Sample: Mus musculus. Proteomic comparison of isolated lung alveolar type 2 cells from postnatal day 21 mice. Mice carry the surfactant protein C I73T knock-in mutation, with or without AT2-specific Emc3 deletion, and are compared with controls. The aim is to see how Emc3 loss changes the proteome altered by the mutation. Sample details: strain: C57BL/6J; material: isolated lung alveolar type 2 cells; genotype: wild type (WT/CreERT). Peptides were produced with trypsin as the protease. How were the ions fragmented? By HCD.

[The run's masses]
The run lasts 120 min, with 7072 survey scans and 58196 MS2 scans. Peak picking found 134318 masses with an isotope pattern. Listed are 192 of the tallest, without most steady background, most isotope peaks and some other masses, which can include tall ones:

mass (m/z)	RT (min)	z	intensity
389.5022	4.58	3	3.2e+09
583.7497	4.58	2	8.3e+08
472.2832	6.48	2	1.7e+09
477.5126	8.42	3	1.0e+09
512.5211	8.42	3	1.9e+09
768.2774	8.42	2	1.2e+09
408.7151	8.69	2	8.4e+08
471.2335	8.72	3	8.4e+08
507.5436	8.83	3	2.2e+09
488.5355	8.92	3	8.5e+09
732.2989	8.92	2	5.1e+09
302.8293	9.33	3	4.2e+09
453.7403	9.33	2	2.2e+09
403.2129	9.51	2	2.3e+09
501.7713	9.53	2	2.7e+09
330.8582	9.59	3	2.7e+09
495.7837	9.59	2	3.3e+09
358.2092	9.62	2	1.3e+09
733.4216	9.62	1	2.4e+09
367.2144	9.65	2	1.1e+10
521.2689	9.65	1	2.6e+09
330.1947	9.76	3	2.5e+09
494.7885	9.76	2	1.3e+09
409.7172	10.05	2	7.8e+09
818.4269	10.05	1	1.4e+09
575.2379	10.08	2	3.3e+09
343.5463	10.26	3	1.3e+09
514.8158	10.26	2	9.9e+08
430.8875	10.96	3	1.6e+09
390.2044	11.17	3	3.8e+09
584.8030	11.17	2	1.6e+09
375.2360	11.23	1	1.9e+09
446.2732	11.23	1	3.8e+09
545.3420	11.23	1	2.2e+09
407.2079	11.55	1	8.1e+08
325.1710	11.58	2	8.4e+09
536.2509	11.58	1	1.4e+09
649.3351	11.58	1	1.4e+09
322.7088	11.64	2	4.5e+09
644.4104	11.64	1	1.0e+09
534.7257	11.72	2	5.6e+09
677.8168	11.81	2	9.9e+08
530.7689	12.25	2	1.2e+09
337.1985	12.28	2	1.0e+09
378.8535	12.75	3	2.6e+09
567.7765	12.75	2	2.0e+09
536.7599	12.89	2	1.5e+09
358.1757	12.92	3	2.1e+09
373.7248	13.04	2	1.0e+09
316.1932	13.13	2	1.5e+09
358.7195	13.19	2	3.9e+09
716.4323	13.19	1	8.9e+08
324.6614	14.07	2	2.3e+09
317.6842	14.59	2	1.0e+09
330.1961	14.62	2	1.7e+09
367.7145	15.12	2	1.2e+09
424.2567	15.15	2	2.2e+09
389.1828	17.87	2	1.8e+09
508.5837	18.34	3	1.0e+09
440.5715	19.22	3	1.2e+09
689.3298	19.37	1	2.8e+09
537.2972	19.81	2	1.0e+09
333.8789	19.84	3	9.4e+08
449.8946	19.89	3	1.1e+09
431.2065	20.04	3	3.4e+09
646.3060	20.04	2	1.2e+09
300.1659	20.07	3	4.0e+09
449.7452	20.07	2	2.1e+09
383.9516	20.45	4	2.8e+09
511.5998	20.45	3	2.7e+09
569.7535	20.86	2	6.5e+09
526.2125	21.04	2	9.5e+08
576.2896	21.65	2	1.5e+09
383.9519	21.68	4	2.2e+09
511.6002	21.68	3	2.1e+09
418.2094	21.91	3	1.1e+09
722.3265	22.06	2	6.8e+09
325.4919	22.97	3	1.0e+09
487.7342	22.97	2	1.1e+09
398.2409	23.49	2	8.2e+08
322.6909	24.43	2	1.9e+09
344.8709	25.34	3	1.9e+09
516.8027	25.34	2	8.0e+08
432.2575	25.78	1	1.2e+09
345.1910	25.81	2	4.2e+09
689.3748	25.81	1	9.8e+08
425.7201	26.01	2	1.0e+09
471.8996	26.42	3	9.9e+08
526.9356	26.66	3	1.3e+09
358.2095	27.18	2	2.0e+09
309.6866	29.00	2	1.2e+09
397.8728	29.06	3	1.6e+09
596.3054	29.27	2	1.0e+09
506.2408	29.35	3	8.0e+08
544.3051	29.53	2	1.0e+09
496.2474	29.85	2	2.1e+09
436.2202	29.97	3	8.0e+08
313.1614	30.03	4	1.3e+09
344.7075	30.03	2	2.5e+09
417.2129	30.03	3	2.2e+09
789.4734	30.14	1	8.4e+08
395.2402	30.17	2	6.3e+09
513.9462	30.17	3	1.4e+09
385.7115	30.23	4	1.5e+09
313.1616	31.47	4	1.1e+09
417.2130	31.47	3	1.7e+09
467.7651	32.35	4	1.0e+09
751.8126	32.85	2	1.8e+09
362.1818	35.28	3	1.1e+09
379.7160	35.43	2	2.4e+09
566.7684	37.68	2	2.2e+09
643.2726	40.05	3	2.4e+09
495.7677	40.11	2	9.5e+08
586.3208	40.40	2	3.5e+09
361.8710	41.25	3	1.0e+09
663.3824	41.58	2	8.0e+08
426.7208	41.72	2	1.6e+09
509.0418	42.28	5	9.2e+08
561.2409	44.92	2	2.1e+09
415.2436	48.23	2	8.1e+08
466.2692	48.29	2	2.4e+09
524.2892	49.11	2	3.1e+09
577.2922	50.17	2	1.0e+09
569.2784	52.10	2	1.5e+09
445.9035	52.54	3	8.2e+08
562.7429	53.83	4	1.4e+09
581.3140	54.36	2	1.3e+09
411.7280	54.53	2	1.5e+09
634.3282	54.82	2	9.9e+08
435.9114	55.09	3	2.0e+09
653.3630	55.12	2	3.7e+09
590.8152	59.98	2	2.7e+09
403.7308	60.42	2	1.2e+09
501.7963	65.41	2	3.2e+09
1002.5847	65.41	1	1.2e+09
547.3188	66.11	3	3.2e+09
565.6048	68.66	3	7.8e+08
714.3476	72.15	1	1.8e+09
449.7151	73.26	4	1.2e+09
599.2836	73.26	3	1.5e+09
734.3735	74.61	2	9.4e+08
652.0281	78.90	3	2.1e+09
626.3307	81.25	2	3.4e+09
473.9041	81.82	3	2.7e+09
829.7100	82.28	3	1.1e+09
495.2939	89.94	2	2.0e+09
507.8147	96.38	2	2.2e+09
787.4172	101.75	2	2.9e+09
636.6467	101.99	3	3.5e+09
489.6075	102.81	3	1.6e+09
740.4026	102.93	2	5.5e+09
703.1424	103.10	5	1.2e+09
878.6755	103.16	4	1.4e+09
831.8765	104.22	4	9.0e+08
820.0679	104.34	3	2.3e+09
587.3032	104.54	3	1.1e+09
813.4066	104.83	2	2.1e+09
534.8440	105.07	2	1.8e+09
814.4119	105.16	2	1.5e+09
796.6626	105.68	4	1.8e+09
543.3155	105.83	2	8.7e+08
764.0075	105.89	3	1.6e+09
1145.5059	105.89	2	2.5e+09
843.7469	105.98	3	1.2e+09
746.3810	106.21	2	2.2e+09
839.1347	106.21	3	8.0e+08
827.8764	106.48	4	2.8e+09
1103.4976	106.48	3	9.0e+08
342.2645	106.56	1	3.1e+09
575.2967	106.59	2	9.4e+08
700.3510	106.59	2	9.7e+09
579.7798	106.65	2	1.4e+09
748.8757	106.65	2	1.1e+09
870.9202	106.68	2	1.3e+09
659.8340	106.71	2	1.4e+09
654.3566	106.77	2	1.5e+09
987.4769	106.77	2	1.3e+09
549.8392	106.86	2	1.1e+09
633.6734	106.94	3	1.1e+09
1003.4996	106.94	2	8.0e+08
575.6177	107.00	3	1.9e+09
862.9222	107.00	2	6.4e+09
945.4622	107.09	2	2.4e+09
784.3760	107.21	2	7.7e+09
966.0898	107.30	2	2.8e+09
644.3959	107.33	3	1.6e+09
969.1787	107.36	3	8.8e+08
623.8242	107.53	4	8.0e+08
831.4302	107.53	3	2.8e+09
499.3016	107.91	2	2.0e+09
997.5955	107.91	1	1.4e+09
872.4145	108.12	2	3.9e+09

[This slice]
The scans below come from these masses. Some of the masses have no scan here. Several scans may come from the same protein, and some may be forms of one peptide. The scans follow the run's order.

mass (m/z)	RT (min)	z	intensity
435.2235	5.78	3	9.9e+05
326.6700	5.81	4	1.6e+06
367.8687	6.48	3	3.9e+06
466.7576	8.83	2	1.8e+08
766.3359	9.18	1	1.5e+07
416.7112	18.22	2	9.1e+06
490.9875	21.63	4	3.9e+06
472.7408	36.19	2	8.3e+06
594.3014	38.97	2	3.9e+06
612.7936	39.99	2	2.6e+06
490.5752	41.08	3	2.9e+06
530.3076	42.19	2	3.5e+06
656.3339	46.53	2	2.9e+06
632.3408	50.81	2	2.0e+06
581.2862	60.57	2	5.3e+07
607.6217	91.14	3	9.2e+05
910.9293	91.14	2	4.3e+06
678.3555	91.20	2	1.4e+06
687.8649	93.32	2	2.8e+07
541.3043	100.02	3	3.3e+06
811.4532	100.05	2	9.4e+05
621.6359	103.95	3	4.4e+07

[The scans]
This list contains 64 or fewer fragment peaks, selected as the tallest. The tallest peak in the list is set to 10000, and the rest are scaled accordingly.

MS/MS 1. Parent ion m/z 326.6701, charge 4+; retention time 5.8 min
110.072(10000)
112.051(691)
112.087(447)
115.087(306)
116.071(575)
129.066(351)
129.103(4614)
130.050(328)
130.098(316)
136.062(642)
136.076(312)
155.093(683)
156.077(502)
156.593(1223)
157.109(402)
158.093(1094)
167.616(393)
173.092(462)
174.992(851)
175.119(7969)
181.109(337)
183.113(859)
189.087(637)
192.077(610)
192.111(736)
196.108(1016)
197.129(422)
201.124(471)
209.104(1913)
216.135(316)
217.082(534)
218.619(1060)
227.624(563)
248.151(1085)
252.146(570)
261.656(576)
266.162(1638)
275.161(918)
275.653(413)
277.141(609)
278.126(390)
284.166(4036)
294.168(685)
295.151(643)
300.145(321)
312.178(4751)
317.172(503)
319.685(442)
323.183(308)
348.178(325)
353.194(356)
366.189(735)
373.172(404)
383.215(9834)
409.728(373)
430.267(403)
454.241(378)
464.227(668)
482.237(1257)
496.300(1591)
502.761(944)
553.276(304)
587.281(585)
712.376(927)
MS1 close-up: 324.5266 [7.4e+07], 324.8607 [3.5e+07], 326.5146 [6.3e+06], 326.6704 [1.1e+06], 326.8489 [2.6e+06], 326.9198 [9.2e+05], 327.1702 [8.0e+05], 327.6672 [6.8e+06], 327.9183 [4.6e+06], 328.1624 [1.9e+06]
Ions assigned: y1 +R = 175.119, y4^2+ +EER = 295.151, y6^2+ +KT = 409.728, y8^2+ +GE = 502.761, y1-18 = 157.109, y1-17 = 158.093, a2 = 173.092, imm R-17 = 112.087
Matches:
* AEVGEKTEERR (fairly confident, 90%)

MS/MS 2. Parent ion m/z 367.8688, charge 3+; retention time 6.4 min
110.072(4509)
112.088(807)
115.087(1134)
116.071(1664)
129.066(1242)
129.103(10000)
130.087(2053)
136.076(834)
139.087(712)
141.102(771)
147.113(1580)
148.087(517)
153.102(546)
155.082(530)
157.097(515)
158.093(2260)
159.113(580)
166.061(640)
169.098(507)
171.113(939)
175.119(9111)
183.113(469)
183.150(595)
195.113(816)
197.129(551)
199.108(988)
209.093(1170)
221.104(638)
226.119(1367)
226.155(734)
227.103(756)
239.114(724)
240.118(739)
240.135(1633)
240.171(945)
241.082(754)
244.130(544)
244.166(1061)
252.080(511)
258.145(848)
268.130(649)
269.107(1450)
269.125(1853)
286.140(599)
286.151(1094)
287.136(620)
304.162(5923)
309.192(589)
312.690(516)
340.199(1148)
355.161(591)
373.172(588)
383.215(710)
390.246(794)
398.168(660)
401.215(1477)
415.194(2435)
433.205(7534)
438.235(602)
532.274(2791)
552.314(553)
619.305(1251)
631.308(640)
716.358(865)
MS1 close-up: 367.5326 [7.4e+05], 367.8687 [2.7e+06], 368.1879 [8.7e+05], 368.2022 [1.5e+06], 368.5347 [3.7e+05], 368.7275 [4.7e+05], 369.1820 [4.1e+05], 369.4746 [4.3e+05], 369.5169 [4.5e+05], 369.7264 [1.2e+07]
Ions assigned: y1 +R = 175.119, y2 +E = 304.162, y3 +E = 433.205, y4 +V = 532.274, y5 +S = 619.305, y6 +P = 716.358, b2^2+ +KK = 129.103, y1-17 = 158.093, y2-18 = 286.151, y2-17 = 287.136, y3-18 = 415.194, b2-17 = 240.171, b5-18 = 552.314, int EP-28 = 199.108, int EP-18 = 209.093, int EP = 227.103, int KE-18 = 240.135, int KE = 258.145, imm R-17 = 112.088
Matches:
* KKEPSVEER (confident, 99%)

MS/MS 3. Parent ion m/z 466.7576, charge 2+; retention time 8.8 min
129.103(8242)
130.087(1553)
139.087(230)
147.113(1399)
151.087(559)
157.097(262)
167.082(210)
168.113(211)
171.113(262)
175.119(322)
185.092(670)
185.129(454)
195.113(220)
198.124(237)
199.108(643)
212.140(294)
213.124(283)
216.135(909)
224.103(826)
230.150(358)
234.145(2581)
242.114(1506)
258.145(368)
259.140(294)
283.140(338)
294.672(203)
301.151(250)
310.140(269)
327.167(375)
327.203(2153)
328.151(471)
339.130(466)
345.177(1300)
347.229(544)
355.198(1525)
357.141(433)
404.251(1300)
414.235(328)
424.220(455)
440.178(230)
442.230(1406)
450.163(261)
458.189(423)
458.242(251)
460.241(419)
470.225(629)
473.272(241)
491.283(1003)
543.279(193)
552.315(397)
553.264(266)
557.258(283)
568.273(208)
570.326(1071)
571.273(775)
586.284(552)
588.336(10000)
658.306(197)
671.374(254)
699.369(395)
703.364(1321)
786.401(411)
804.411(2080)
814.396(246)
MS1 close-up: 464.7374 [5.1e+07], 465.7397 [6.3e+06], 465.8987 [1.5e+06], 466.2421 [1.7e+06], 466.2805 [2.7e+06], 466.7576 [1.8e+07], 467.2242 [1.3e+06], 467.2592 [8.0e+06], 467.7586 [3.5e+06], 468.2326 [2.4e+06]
Ions assigned: y1 +K = 147.113, y2 +S = 234.145, y3 +L = 347.229, y4 +G = 404.251, y5 +S = 491.283, y6 +P = 588.336, y6^2+ = 294.672, y7 +D = 703.364, y8 +T = 804.411, b2 +KT = 230.150, b3 +D = 345.177, b4 +P = 442.230, b6 +SG = 586.284, b7 +L = 699.369, b8 +S = 786.401, y1-18 = 129.103, y1-17 = 130.087, y2-18 = 216.135, y5-18 = 473.272, y6-18 = 570.326, b2-18 = 212.140, b2-17 = 213.124, b3-18 = 327.167, b3-17 = 328.151, b4-18 = 424.220, b6-18 = 568.273, a4 = 414.235, a7 = 671.374, precursor-17^2+ = 458.242, int PS-28 = 157.097, int PS-18 = 167.082, int GL = 171.113, int PS = 185.092, int PSG-18 = 224.103, int PSG = 242.114, int SGL = 258.145, int PSGL = 355.198, int DPSG = 357.141
Matches:
* KTDPSGLSK (confident, 99%)

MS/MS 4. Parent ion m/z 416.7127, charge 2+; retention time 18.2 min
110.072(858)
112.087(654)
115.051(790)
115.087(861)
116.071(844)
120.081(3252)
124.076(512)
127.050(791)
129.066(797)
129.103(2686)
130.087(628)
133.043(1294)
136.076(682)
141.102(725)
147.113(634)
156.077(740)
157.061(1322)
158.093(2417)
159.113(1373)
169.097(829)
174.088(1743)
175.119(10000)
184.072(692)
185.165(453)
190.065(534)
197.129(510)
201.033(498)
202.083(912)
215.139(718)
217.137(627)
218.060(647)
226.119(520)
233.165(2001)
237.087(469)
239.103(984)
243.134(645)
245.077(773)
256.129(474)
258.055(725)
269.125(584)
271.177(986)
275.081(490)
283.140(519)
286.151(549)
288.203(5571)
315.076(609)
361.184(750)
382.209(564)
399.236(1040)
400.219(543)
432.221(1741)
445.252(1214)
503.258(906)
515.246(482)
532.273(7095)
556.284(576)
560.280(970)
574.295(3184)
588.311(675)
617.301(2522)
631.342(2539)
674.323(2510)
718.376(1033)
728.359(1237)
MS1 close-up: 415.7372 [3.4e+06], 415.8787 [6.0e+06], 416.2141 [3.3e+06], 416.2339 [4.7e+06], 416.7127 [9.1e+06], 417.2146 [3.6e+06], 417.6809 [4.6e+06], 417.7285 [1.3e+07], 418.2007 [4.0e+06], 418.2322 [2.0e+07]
Ions assigned: y1 +R = 175.119, y2 +L = 288.203, y4 +DE = 532.273, y5 +V = 631.342, y6 +S = 718.376, b2 +NS = 202.083, y1-17 = 158.093, y2-17 = 271.177, y3-18 = 399.236, y3-17 = 400.219, y4-17 = 515.246, b2-18 = 184.072, b3-18 = 283.140, a2 = 174.088, int EL-28 = 215.139, int EL = 243.134, int DE = 245.077, imm R-17 = 112.087
Matches:
* NSVDELR (confident, 99%)

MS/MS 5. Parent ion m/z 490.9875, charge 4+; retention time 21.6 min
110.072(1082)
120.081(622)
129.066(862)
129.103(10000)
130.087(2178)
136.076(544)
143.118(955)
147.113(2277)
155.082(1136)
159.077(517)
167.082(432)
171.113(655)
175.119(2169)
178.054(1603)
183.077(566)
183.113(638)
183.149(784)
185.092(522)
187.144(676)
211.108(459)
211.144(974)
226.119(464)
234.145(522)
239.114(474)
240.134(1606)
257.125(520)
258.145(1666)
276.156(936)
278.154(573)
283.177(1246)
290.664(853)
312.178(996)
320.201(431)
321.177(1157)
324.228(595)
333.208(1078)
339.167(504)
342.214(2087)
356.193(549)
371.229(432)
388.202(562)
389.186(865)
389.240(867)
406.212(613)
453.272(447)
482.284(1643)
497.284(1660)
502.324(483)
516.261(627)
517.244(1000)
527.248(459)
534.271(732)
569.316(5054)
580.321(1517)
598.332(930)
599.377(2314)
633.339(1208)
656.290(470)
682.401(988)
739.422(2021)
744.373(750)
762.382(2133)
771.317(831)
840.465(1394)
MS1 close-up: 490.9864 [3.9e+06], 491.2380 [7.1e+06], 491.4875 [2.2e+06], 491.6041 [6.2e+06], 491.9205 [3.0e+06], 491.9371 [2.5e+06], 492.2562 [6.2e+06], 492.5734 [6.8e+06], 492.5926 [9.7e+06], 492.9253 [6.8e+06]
Ions assigned: y1 +R = 175.119, y2 +H = 312.178, y4 +GL = 482.284, y5 +S = 569.316, y6 +L = 682.401, y7 +G = 739.422, y8 +T = 840.465, y5-18^2+ = 276.156, b2-18 = 183.077, b5-18 = 527.248, b6-18 = 656.290, b7-18 = 771.317, int GLS-18 = 240.134, int GLS = 258.145, int LSGL = 371.229, imm H = 110.072
Matches:
* EAEKSEDSSGTTGLSGLHR (fairly confident, 90%)

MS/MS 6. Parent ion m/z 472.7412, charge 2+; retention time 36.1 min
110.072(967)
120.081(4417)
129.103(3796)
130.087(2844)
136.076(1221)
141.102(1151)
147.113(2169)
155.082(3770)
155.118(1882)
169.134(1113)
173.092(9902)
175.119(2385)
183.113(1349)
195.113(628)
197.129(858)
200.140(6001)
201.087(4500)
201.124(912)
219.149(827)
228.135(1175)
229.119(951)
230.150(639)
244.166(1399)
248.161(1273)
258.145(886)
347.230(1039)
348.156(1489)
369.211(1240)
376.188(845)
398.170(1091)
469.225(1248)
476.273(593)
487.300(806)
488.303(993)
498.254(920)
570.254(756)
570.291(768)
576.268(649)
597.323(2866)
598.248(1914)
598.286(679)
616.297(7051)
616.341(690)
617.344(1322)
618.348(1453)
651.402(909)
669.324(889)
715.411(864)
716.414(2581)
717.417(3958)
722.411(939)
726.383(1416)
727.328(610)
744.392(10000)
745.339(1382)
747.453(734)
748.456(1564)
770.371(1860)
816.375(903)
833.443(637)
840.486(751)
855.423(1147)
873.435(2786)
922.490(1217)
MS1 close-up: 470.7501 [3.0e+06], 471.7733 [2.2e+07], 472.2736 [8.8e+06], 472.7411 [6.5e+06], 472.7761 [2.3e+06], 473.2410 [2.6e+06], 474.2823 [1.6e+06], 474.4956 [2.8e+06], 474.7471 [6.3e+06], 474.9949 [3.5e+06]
Ions assigned: y1 +R = 175.119, y4 +AQL = 487.300, y5 +E = 616.341, b2 +AE = 201.087, b7 = 770.371, a2 = 173.092
Matches:
* AEQEAQLR (leaning, 65%)

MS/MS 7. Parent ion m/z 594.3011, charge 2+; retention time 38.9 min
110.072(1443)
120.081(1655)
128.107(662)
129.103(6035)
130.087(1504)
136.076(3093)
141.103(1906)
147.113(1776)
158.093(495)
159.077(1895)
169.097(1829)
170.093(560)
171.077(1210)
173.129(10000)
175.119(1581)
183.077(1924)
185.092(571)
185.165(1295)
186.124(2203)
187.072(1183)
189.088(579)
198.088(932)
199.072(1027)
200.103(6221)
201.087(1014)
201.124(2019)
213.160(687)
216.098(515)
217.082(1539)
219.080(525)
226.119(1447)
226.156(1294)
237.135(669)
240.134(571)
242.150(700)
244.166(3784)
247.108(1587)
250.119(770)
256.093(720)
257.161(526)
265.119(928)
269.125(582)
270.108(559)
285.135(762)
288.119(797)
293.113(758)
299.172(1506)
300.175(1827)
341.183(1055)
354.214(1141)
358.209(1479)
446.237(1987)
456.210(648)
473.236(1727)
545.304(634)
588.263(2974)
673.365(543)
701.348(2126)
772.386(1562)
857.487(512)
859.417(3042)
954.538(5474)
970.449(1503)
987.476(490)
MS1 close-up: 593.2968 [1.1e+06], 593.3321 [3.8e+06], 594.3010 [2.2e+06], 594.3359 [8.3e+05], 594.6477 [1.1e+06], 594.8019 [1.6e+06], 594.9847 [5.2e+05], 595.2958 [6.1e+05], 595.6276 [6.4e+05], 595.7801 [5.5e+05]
Ions assigned: y1 +K = 147.113, y2 +P = 244.166, y3 +N = 358.209, y4 +D = 473.236, y5 +D = 588.263, y6 +L = 701.348, y7 +A = 772.386, y8 +S = 859.417, y9 +Q = 987.476, b2 +SL = 201.124, y1-18 = 129.103, y1-17 = 130.087, y2-18 = 226.156, y3-17 = 341.183, y4-17 = 456.210, y9-17 = 970.449, a2 = 173.129
Matches:
* SLQSALDDNPK (confident, 99%)

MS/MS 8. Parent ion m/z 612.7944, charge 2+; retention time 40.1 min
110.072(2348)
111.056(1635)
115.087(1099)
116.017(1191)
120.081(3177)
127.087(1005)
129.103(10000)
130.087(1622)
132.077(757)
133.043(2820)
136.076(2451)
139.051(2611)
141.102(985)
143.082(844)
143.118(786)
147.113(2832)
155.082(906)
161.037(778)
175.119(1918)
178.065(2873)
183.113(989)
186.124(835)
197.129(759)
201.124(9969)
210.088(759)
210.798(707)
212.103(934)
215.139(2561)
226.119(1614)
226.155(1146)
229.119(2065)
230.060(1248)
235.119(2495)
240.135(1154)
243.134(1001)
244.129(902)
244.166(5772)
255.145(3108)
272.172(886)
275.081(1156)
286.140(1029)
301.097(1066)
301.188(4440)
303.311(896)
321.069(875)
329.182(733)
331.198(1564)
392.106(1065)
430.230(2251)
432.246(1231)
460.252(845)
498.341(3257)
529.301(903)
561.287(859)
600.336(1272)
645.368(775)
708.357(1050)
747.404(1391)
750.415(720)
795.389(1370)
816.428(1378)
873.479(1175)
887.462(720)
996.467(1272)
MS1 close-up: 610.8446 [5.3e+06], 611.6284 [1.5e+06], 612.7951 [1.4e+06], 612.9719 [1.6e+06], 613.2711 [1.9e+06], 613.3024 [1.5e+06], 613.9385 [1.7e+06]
Ions assigned: y1 +K = 147.113, y2 +P = 244.166, y3 +S = 331.198, y4 +T = 432.246, y5 +E = 561.287, y6 +F = 708.357, y7 +S = 795.389, y9 +NS = 996.467, b2 +DL = 229.119, y1-18 = 129.103, y1-17 = 130.087, y2-18 = 226.155, a2 = 201.124, int TSP = 286.140, imm F = 120.081
Matches:
* DLNSSFETSPK (confident, 99%)

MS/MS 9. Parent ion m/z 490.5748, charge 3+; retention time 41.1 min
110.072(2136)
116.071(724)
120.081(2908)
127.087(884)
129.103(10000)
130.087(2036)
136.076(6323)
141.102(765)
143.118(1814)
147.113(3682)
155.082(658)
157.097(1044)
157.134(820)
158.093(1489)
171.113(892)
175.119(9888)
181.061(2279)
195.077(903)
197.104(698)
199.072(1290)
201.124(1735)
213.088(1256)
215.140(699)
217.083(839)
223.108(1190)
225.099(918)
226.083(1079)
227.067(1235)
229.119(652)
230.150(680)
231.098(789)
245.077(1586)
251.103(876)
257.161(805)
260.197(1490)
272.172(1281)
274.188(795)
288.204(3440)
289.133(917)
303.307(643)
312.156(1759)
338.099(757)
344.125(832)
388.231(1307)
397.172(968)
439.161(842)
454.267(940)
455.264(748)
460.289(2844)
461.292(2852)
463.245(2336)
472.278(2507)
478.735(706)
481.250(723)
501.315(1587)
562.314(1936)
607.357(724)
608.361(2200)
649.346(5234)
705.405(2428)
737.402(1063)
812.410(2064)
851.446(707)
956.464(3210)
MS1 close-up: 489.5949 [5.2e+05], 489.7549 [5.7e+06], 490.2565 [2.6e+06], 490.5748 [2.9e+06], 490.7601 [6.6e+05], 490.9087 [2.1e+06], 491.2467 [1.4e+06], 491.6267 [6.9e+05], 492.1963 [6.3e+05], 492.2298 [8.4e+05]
Ions assigned: y1 +R = 175.119, y3 +C(+57.02)K = 463.245, y4 +V = 562.314, y5 +S = 649.346, y6 +Y = 812.410, y8 +GS = 956.464, y8^2+ = 478.735, b2 +ED = 245.077, y1-17 = 158.093, b2-18 = 227.067, b4-18 = 397.172, a2 = 217.083, imm Y = 136.076
Matches:
* EDIGVGSYSVC(+57.02)KR (confident, 99%)

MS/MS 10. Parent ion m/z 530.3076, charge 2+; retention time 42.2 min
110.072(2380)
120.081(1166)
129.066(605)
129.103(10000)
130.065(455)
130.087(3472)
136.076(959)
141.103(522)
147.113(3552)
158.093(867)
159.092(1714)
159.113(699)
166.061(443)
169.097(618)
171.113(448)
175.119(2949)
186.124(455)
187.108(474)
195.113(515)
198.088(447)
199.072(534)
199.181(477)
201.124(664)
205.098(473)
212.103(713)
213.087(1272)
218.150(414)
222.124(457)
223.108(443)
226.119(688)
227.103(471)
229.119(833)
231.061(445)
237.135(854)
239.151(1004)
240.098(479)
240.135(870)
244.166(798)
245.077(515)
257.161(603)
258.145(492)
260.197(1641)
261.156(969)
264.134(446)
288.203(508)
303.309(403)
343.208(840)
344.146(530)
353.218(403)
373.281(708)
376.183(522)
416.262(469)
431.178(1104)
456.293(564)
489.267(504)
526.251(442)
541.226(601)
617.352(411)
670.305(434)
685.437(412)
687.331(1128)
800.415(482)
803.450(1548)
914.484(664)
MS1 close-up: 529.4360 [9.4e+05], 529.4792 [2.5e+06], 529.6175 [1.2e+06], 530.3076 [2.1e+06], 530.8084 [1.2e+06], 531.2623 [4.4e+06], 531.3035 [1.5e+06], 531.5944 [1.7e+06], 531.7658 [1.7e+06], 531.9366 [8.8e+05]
Ions assigned: y1 +K = 147.113, y2 +L = 260.197, y3 +I = 373.281, y5 +ED = 617.352, y7 +SV = 803.450, b2 +KQ = 257.161, b6 = 687.331, b7 +I = 800.415, y1-18 = 129.103, y1-17 = 130.087, y8-17 = 914.484, b2-18 = 239.151, b2-17 = 240.135, b6-17 = 670.305, int VED = 344.146, int SVED = 431.178
Matches:
* KQSVEDILK (confident, 99%)

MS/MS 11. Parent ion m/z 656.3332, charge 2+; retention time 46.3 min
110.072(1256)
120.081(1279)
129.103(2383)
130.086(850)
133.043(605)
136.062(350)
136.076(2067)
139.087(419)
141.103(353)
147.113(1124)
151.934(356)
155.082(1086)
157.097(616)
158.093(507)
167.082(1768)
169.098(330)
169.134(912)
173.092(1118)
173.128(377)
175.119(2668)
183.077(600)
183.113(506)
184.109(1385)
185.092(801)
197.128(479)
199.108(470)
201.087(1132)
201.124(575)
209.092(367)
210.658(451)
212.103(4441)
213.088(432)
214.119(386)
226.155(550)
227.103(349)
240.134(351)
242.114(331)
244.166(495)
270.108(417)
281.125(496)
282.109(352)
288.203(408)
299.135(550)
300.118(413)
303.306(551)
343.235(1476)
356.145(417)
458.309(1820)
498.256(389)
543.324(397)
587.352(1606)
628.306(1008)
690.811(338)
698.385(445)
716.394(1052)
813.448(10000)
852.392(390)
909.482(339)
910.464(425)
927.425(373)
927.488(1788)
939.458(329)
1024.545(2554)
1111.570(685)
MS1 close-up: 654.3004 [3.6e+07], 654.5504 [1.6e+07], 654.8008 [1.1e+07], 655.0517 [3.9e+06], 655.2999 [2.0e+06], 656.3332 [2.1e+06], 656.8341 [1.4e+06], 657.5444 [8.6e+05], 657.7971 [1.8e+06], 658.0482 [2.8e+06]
Ions assigned: y1 +R = 175.119, y2 +I = 288.203, y4 +GI = 458.309, y5 +E = 587.352, y6 +E = 716.394, y7 +P = 813.448, y8 +N = 927.488, y9 +P = 1024.545, y10 +S = 1111.570, b2 +EA = 201.087, y1-17 = 158.093, y6-18 = 698.385, y8-18 = 909.482, y8-17 = 910.464, b2-18 = 183.077, b3-18 = 270.108, a2 = 173.092, int SP-28 = 157.097, int SP-18 = 167.082, int PN-28 = 184.109, int SP = 185.092, int PE-28 = 199.108, int PE-18 = 209.092, int PN = 212.103, int PE = 227.103, int SPN-18 = 281.125, int SPN = 299.135, int PEE = 356.145
Matches:
* EASPNPEEGIIR (confident, 99%)

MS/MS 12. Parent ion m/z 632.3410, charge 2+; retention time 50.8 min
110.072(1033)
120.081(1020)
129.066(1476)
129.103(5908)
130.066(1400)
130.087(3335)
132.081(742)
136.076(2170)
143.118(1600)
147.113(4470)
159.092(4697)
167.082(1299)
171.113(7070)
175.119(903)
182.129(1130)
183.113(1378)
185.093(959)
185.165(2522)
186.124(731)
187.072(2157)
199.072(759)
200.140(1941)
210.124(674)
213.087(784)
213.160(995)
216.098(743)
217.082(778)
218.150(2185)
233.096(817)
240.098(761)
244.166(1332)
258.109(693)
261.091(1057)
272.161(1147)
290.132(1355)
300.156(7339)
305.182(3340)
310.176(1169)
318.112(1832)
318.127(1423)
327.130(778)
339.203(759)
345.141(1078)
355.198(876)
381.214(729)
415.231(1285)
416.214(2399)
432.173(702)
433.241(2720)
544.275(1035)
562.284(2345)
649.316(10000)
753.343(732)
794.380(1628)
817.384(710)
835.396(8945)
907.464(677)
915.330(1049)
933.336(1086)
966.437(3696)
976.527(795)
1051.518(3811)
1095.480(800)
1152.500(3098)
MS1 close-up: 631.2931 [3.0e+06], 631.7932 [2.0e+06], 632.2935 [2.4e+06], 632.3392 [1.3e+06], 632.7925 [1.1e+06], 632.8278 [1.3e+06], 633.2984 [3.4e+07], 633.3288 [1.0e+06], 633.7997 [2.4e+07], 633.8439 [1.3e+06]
Ions assigned: y1 +R = 175.119, y7 = 794.380, y8 +L = 907.464, y10 +GS = 1051.518, b2 +LV = 213.160, b4-18 = 339.203, a2 = 185.165, imm Y = 136.076
Matches:
* LVGSLSNAYSPR (fairly confident, 90%)
Likely co-fragmented peptide: LGEMWSEQSAK [z=2] - y1 = 147.113, b2 = 171.113, y2 = 218.150, b3 = 300.156, y3 = 305.182, y4 = 433.241, y5 = 562.284, y6 = 649.316, y7 = 835.396, y8 = 966.437, y9 = 1095.480, y10 = 1152.500

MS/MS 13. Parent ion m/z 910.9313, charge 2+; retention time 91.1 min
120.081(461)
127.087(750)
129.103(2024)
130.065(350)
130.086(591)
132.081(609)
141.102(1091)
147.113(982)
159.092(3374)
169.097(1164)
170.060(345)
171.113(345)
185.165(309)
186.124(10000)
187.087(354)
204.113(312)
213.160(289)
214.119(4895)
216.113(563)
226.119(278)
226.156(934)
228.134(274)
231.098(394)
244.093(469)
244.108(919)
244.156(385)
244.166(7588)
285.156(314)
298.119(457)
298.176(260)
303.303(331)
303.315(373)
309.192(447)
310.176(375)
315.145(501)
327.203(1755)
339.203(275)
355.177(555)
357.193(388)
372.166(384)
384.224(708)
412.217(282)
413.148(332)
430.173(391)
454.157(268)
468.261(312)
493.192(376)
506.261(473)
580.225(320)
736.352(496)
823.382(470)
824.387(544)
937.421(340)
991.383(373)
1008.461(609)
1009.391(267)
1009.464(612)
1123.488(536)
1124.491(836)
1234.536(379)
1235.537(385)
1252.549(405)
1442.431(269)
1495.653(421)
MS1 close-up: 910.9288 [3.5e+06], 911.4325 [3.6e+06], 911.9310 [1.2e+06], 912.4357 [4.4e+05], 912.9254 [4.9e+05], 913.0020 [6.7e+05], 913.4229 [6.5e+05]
Ions assigned: y1 +K = 147.113, y2 +P = 244.166, y4 +FD = 506.261, y6 +TE = 736.352, y7 +S = 823.382, y8 +N = 937.421, y9 +A = 1008.461, y10 +D = 1123.488, b2 +NV = 214.119, b3 +L = 327.203, b4 +G = 384.224, y1-18 = 129.103, y1-17 = 130.086, y2-18 = 226.156, b3-18 = 309.192, b3-17 = 310.176, a2 = 186.124, int LG = 171.113, int VL-28 = 185.165, int VL = 213.160, int GW-28 = 216.113, int TE = 231.098, int QD = 244.093, int GW = 244.108, int WQ = 315.145, int LGW = 357.193, int GWQ = 372.166, int WQD = 430.173, int TEFD = 493.192, imm F = 120.081, imm W = 159.092, y9 isotope = 1009.464
Matches:
* NVLGWQDANSTEFDPK (confident, 99%)

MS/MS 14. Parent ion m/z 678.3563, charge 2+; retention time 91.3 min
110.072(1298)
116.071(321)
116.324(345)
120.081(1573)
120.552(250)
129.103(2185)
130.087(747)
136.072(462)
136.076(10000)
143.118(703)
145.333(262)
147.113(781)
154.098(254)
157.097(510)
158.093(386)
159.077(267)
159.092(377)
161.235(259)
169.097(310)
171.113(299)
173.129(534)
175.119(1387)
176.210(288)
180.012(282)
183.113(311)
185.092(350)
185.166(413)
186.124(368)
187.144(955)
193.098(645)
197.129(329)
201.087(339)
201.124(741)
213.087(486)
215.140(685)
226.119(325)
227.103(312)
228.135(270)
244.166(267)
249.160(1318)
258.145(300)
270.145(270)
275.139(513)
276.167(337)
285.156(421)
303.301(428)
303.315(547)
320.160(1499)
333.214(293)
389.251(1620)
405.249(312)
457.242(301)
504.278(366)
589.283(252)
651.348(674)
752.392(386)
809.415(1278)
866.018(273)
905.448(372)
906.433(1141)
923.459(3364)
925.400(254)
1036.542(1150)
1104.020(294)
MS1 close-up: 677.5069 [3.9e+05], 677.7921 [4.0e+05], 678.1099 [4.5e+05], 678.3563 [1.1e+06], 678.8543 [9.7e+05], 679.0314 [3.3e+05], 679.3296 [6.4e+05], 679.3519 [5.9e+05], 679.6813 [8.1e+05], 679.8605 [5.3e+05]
Ions assigned: y1 +R = 175.119, y2 +T = 276.167, y3 +L = 389.251, y4 +D = 504.278, y5 +F = 651.348, y6 +T = 752.392, y7 +G = 809.415, y8 +N = 923.459, y9 +I = 1036.542, b2 +VG = 157.097, b3 +Y = 320.160, y1-17 = 158.093, y8-18 = 905.448, y8-17 = 906.433, a2 = 129.103, int GT = 159.077, int LT-28 = 187.144, int LT-18 = 197.129, int LT = 215.140, int IN = 228.135, int ING = 285.156, imm F = 120.081, imm Y = 136.076
Matches:
* VGYINGTFDLTR (confident, 99%)

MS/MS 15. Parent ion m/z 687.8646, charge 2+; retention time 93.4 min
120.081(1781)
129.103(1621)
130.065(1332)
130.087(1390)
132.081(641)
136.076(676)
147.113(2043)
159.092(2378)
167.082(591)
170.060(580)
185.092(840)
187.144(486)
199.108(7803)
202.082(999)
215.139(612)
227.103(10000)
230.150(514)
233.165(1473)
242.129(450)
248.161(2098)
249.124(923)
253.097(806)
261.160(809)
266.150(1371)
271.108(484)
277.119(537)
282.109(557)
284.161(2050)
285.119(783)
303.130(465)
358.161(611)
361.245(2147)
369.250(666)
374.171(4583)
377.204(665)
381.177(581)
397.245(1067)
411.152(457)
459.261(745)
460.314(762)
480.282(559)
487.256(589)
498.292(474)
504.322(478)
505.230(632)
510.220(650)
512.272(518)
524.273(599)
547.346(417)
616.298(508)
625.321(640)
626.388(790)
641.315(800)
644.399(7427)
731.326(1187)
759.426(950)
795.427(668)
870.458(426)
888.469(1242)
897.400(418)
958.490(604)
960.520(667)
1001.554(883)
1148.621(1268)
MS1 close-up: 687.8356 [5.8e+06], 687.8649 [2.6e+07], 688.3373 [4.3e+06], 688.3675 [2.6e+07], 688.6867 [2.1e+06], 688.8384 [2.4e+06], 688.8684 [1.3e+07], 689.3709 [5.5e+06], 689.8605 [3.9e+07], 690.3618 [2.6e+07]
Ions assigned: y1 +K = 147.113, y2 +T = 248.161, y3 +L = 361.245, y4 +V = 460.314, y5 +S = 547.346, y6 +P = 644.399, y7 +D = 759.426, y8 +E = 888.469, y9 +L = 1001.554, y10 +F = 1148.621, b2 +PE = 227.103, b3 +F = 374.171, b4 +L = 487.256, b5 +E = 616.298, b6 +D = 731.326, y1-18 = 129.103, y1-17 = 130.087, y2-18 = 230.150, y6-18 = 626.388, y8-18 = 870.458, b8-18 = 897.400, a2 = 199.108, a4 = 459.261, int PS-18 = 167.082, int PS = 185.092, int LT-28 = 187.144, int LT = 215.139, int FL-28 = 233.165, int EF-28 = 249.124, int FL = 261.160, int PSV-18 = 266.150, int EF = 277.119, int PSV = 284.161, int LED = 358.161, int PSVL = 397.245, int PSVLT = 498.292, int FLED = 505.230, imm F = 120.081
Matches:
* PEFLEDPSVLTK (confident, 99%)
Likely co-fragmented peptide: WTEYGLTFTEK [z=2] - y3 = 377.204, y4 = 524.273, y5 = 625.321, y7 = 795.427, y8 = 958.490

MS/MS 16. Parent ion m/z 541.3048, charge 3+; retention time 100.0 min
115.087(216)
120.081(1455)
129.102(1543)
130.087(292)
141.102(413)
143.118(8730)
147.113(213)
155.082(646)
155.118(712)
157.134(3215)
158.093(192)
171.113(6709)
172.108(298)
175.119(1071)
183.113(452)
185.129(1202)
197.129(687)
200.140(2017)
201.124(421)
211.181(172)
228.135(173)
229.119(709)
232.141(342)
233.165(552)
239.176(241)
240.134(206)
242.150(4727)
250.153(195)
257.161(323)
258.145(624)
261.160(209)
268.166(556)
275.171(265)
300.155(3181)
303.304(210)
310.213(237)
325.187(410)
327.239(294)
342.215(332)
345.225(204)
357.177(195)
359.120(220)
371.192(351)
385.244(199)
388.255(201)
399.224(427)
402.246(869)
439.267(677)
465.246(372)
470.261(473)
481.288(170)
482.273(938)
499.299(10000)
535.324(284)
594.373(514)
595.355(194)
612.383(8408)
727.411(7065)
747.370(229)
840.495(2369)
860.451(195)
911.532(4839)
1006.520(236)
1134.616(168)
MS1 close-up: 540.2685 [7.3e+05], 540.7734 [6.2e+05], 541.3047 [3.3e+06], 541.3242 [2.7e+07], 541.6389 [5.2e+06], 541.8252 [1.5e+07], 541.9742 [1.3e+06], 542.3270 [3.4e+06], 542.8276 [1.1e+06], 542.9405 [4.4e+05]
Ions assigned: y1 +K = 147.113, y2 +Q = 275.171, y3 +I = 388.255, y4 +F = 535.324, y4^2+ = 268.166, y8 = 1006.520, y9 +K = 1134.616, b2 +NI = 228.135, y1-18 = 129.102, y1-17 = 130.087, y2-18 = 257.161, y2-17 = 258.145, a2 = 200.140, imm F = 120.081
Matches:
* NIFLKDQDIFIQK (fairly confident, 90%)

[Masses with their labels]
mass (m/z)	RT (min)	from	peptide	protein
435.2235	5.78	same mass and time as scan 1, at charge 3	AEVGEKTEERR	Tmpo
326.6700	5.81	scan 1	AEVGEKTEERR	Tmpo
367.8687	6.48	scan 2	KKEPSVEER	Hdgfl2
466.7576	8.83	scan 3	KTDPSGLSK	Alcam
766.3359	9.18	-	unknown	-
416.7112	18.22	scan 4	NSVDELR	Usp47 (or a close relative)
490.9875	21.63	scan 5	EAEKSEDSSGTTGLSGLHR	Pbrm1
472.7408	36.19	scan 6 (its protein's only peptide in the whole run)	AEQEAQLR (uncertain)	Gbp5, if the peptide is right (rests on one peptide)
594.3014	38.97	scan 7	SLQSALDDNPK	Vrk3
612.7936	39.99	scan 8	DLNSSFETSPK	Vrk3
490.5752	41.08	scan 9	EDIGVGSYSVC(+57.02)KR	Rps6ka3 (or a close relative)
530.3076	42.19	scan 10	KQSVEDILK	Pgm1
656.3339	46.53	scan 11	EASPNPEEGIIR	Plxnb2
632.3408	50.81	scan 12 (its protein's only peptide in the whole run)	LVGSLSNAYSPR	Alg14 (rests on one peptide)
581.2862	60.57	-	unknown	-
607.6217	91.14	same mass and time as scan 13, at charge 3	NVLGWQDANSTEFDPK	Ctps1
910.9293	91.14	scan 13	NVLGWQDANSTEFDPK	Ctps1
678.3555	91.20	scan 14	VGYINGTFDLTR	Usp47
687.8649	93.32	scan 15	PEFLEDPSVLTK	Tmpo
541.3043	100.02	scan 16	NIFLKDQDIFIQK	Blvra
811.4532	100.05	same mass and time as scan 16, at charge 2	NIFLKDQDIFIQK	Blvra
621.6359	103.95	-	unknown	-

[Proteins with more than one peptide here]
- Scans 1 and 15: 2 peptides of Lamina-associated polypeptide 2, isoforms beta/delta/epsilon/gamma (Tmpo, Q61029). These scans cover residues 2-13 and 328-338 of its 452 residues.
- Scans 4 and 14: 2 peptides of Ubiquitin carboxyl-terminal hydrolase 47 (Usp47, Q8BY87). These scans cover residues 81-92 and 1251-1257 of its 1376 residues. 1 of the peptides could also come from a close relative.
- Scans 7 and 8: 2 peptides of Serine/threonine-protein kinase VRK3 (Vrk3, Q8K3G5). These scans cover residues 51-61 and 244-254 of its 453 residues.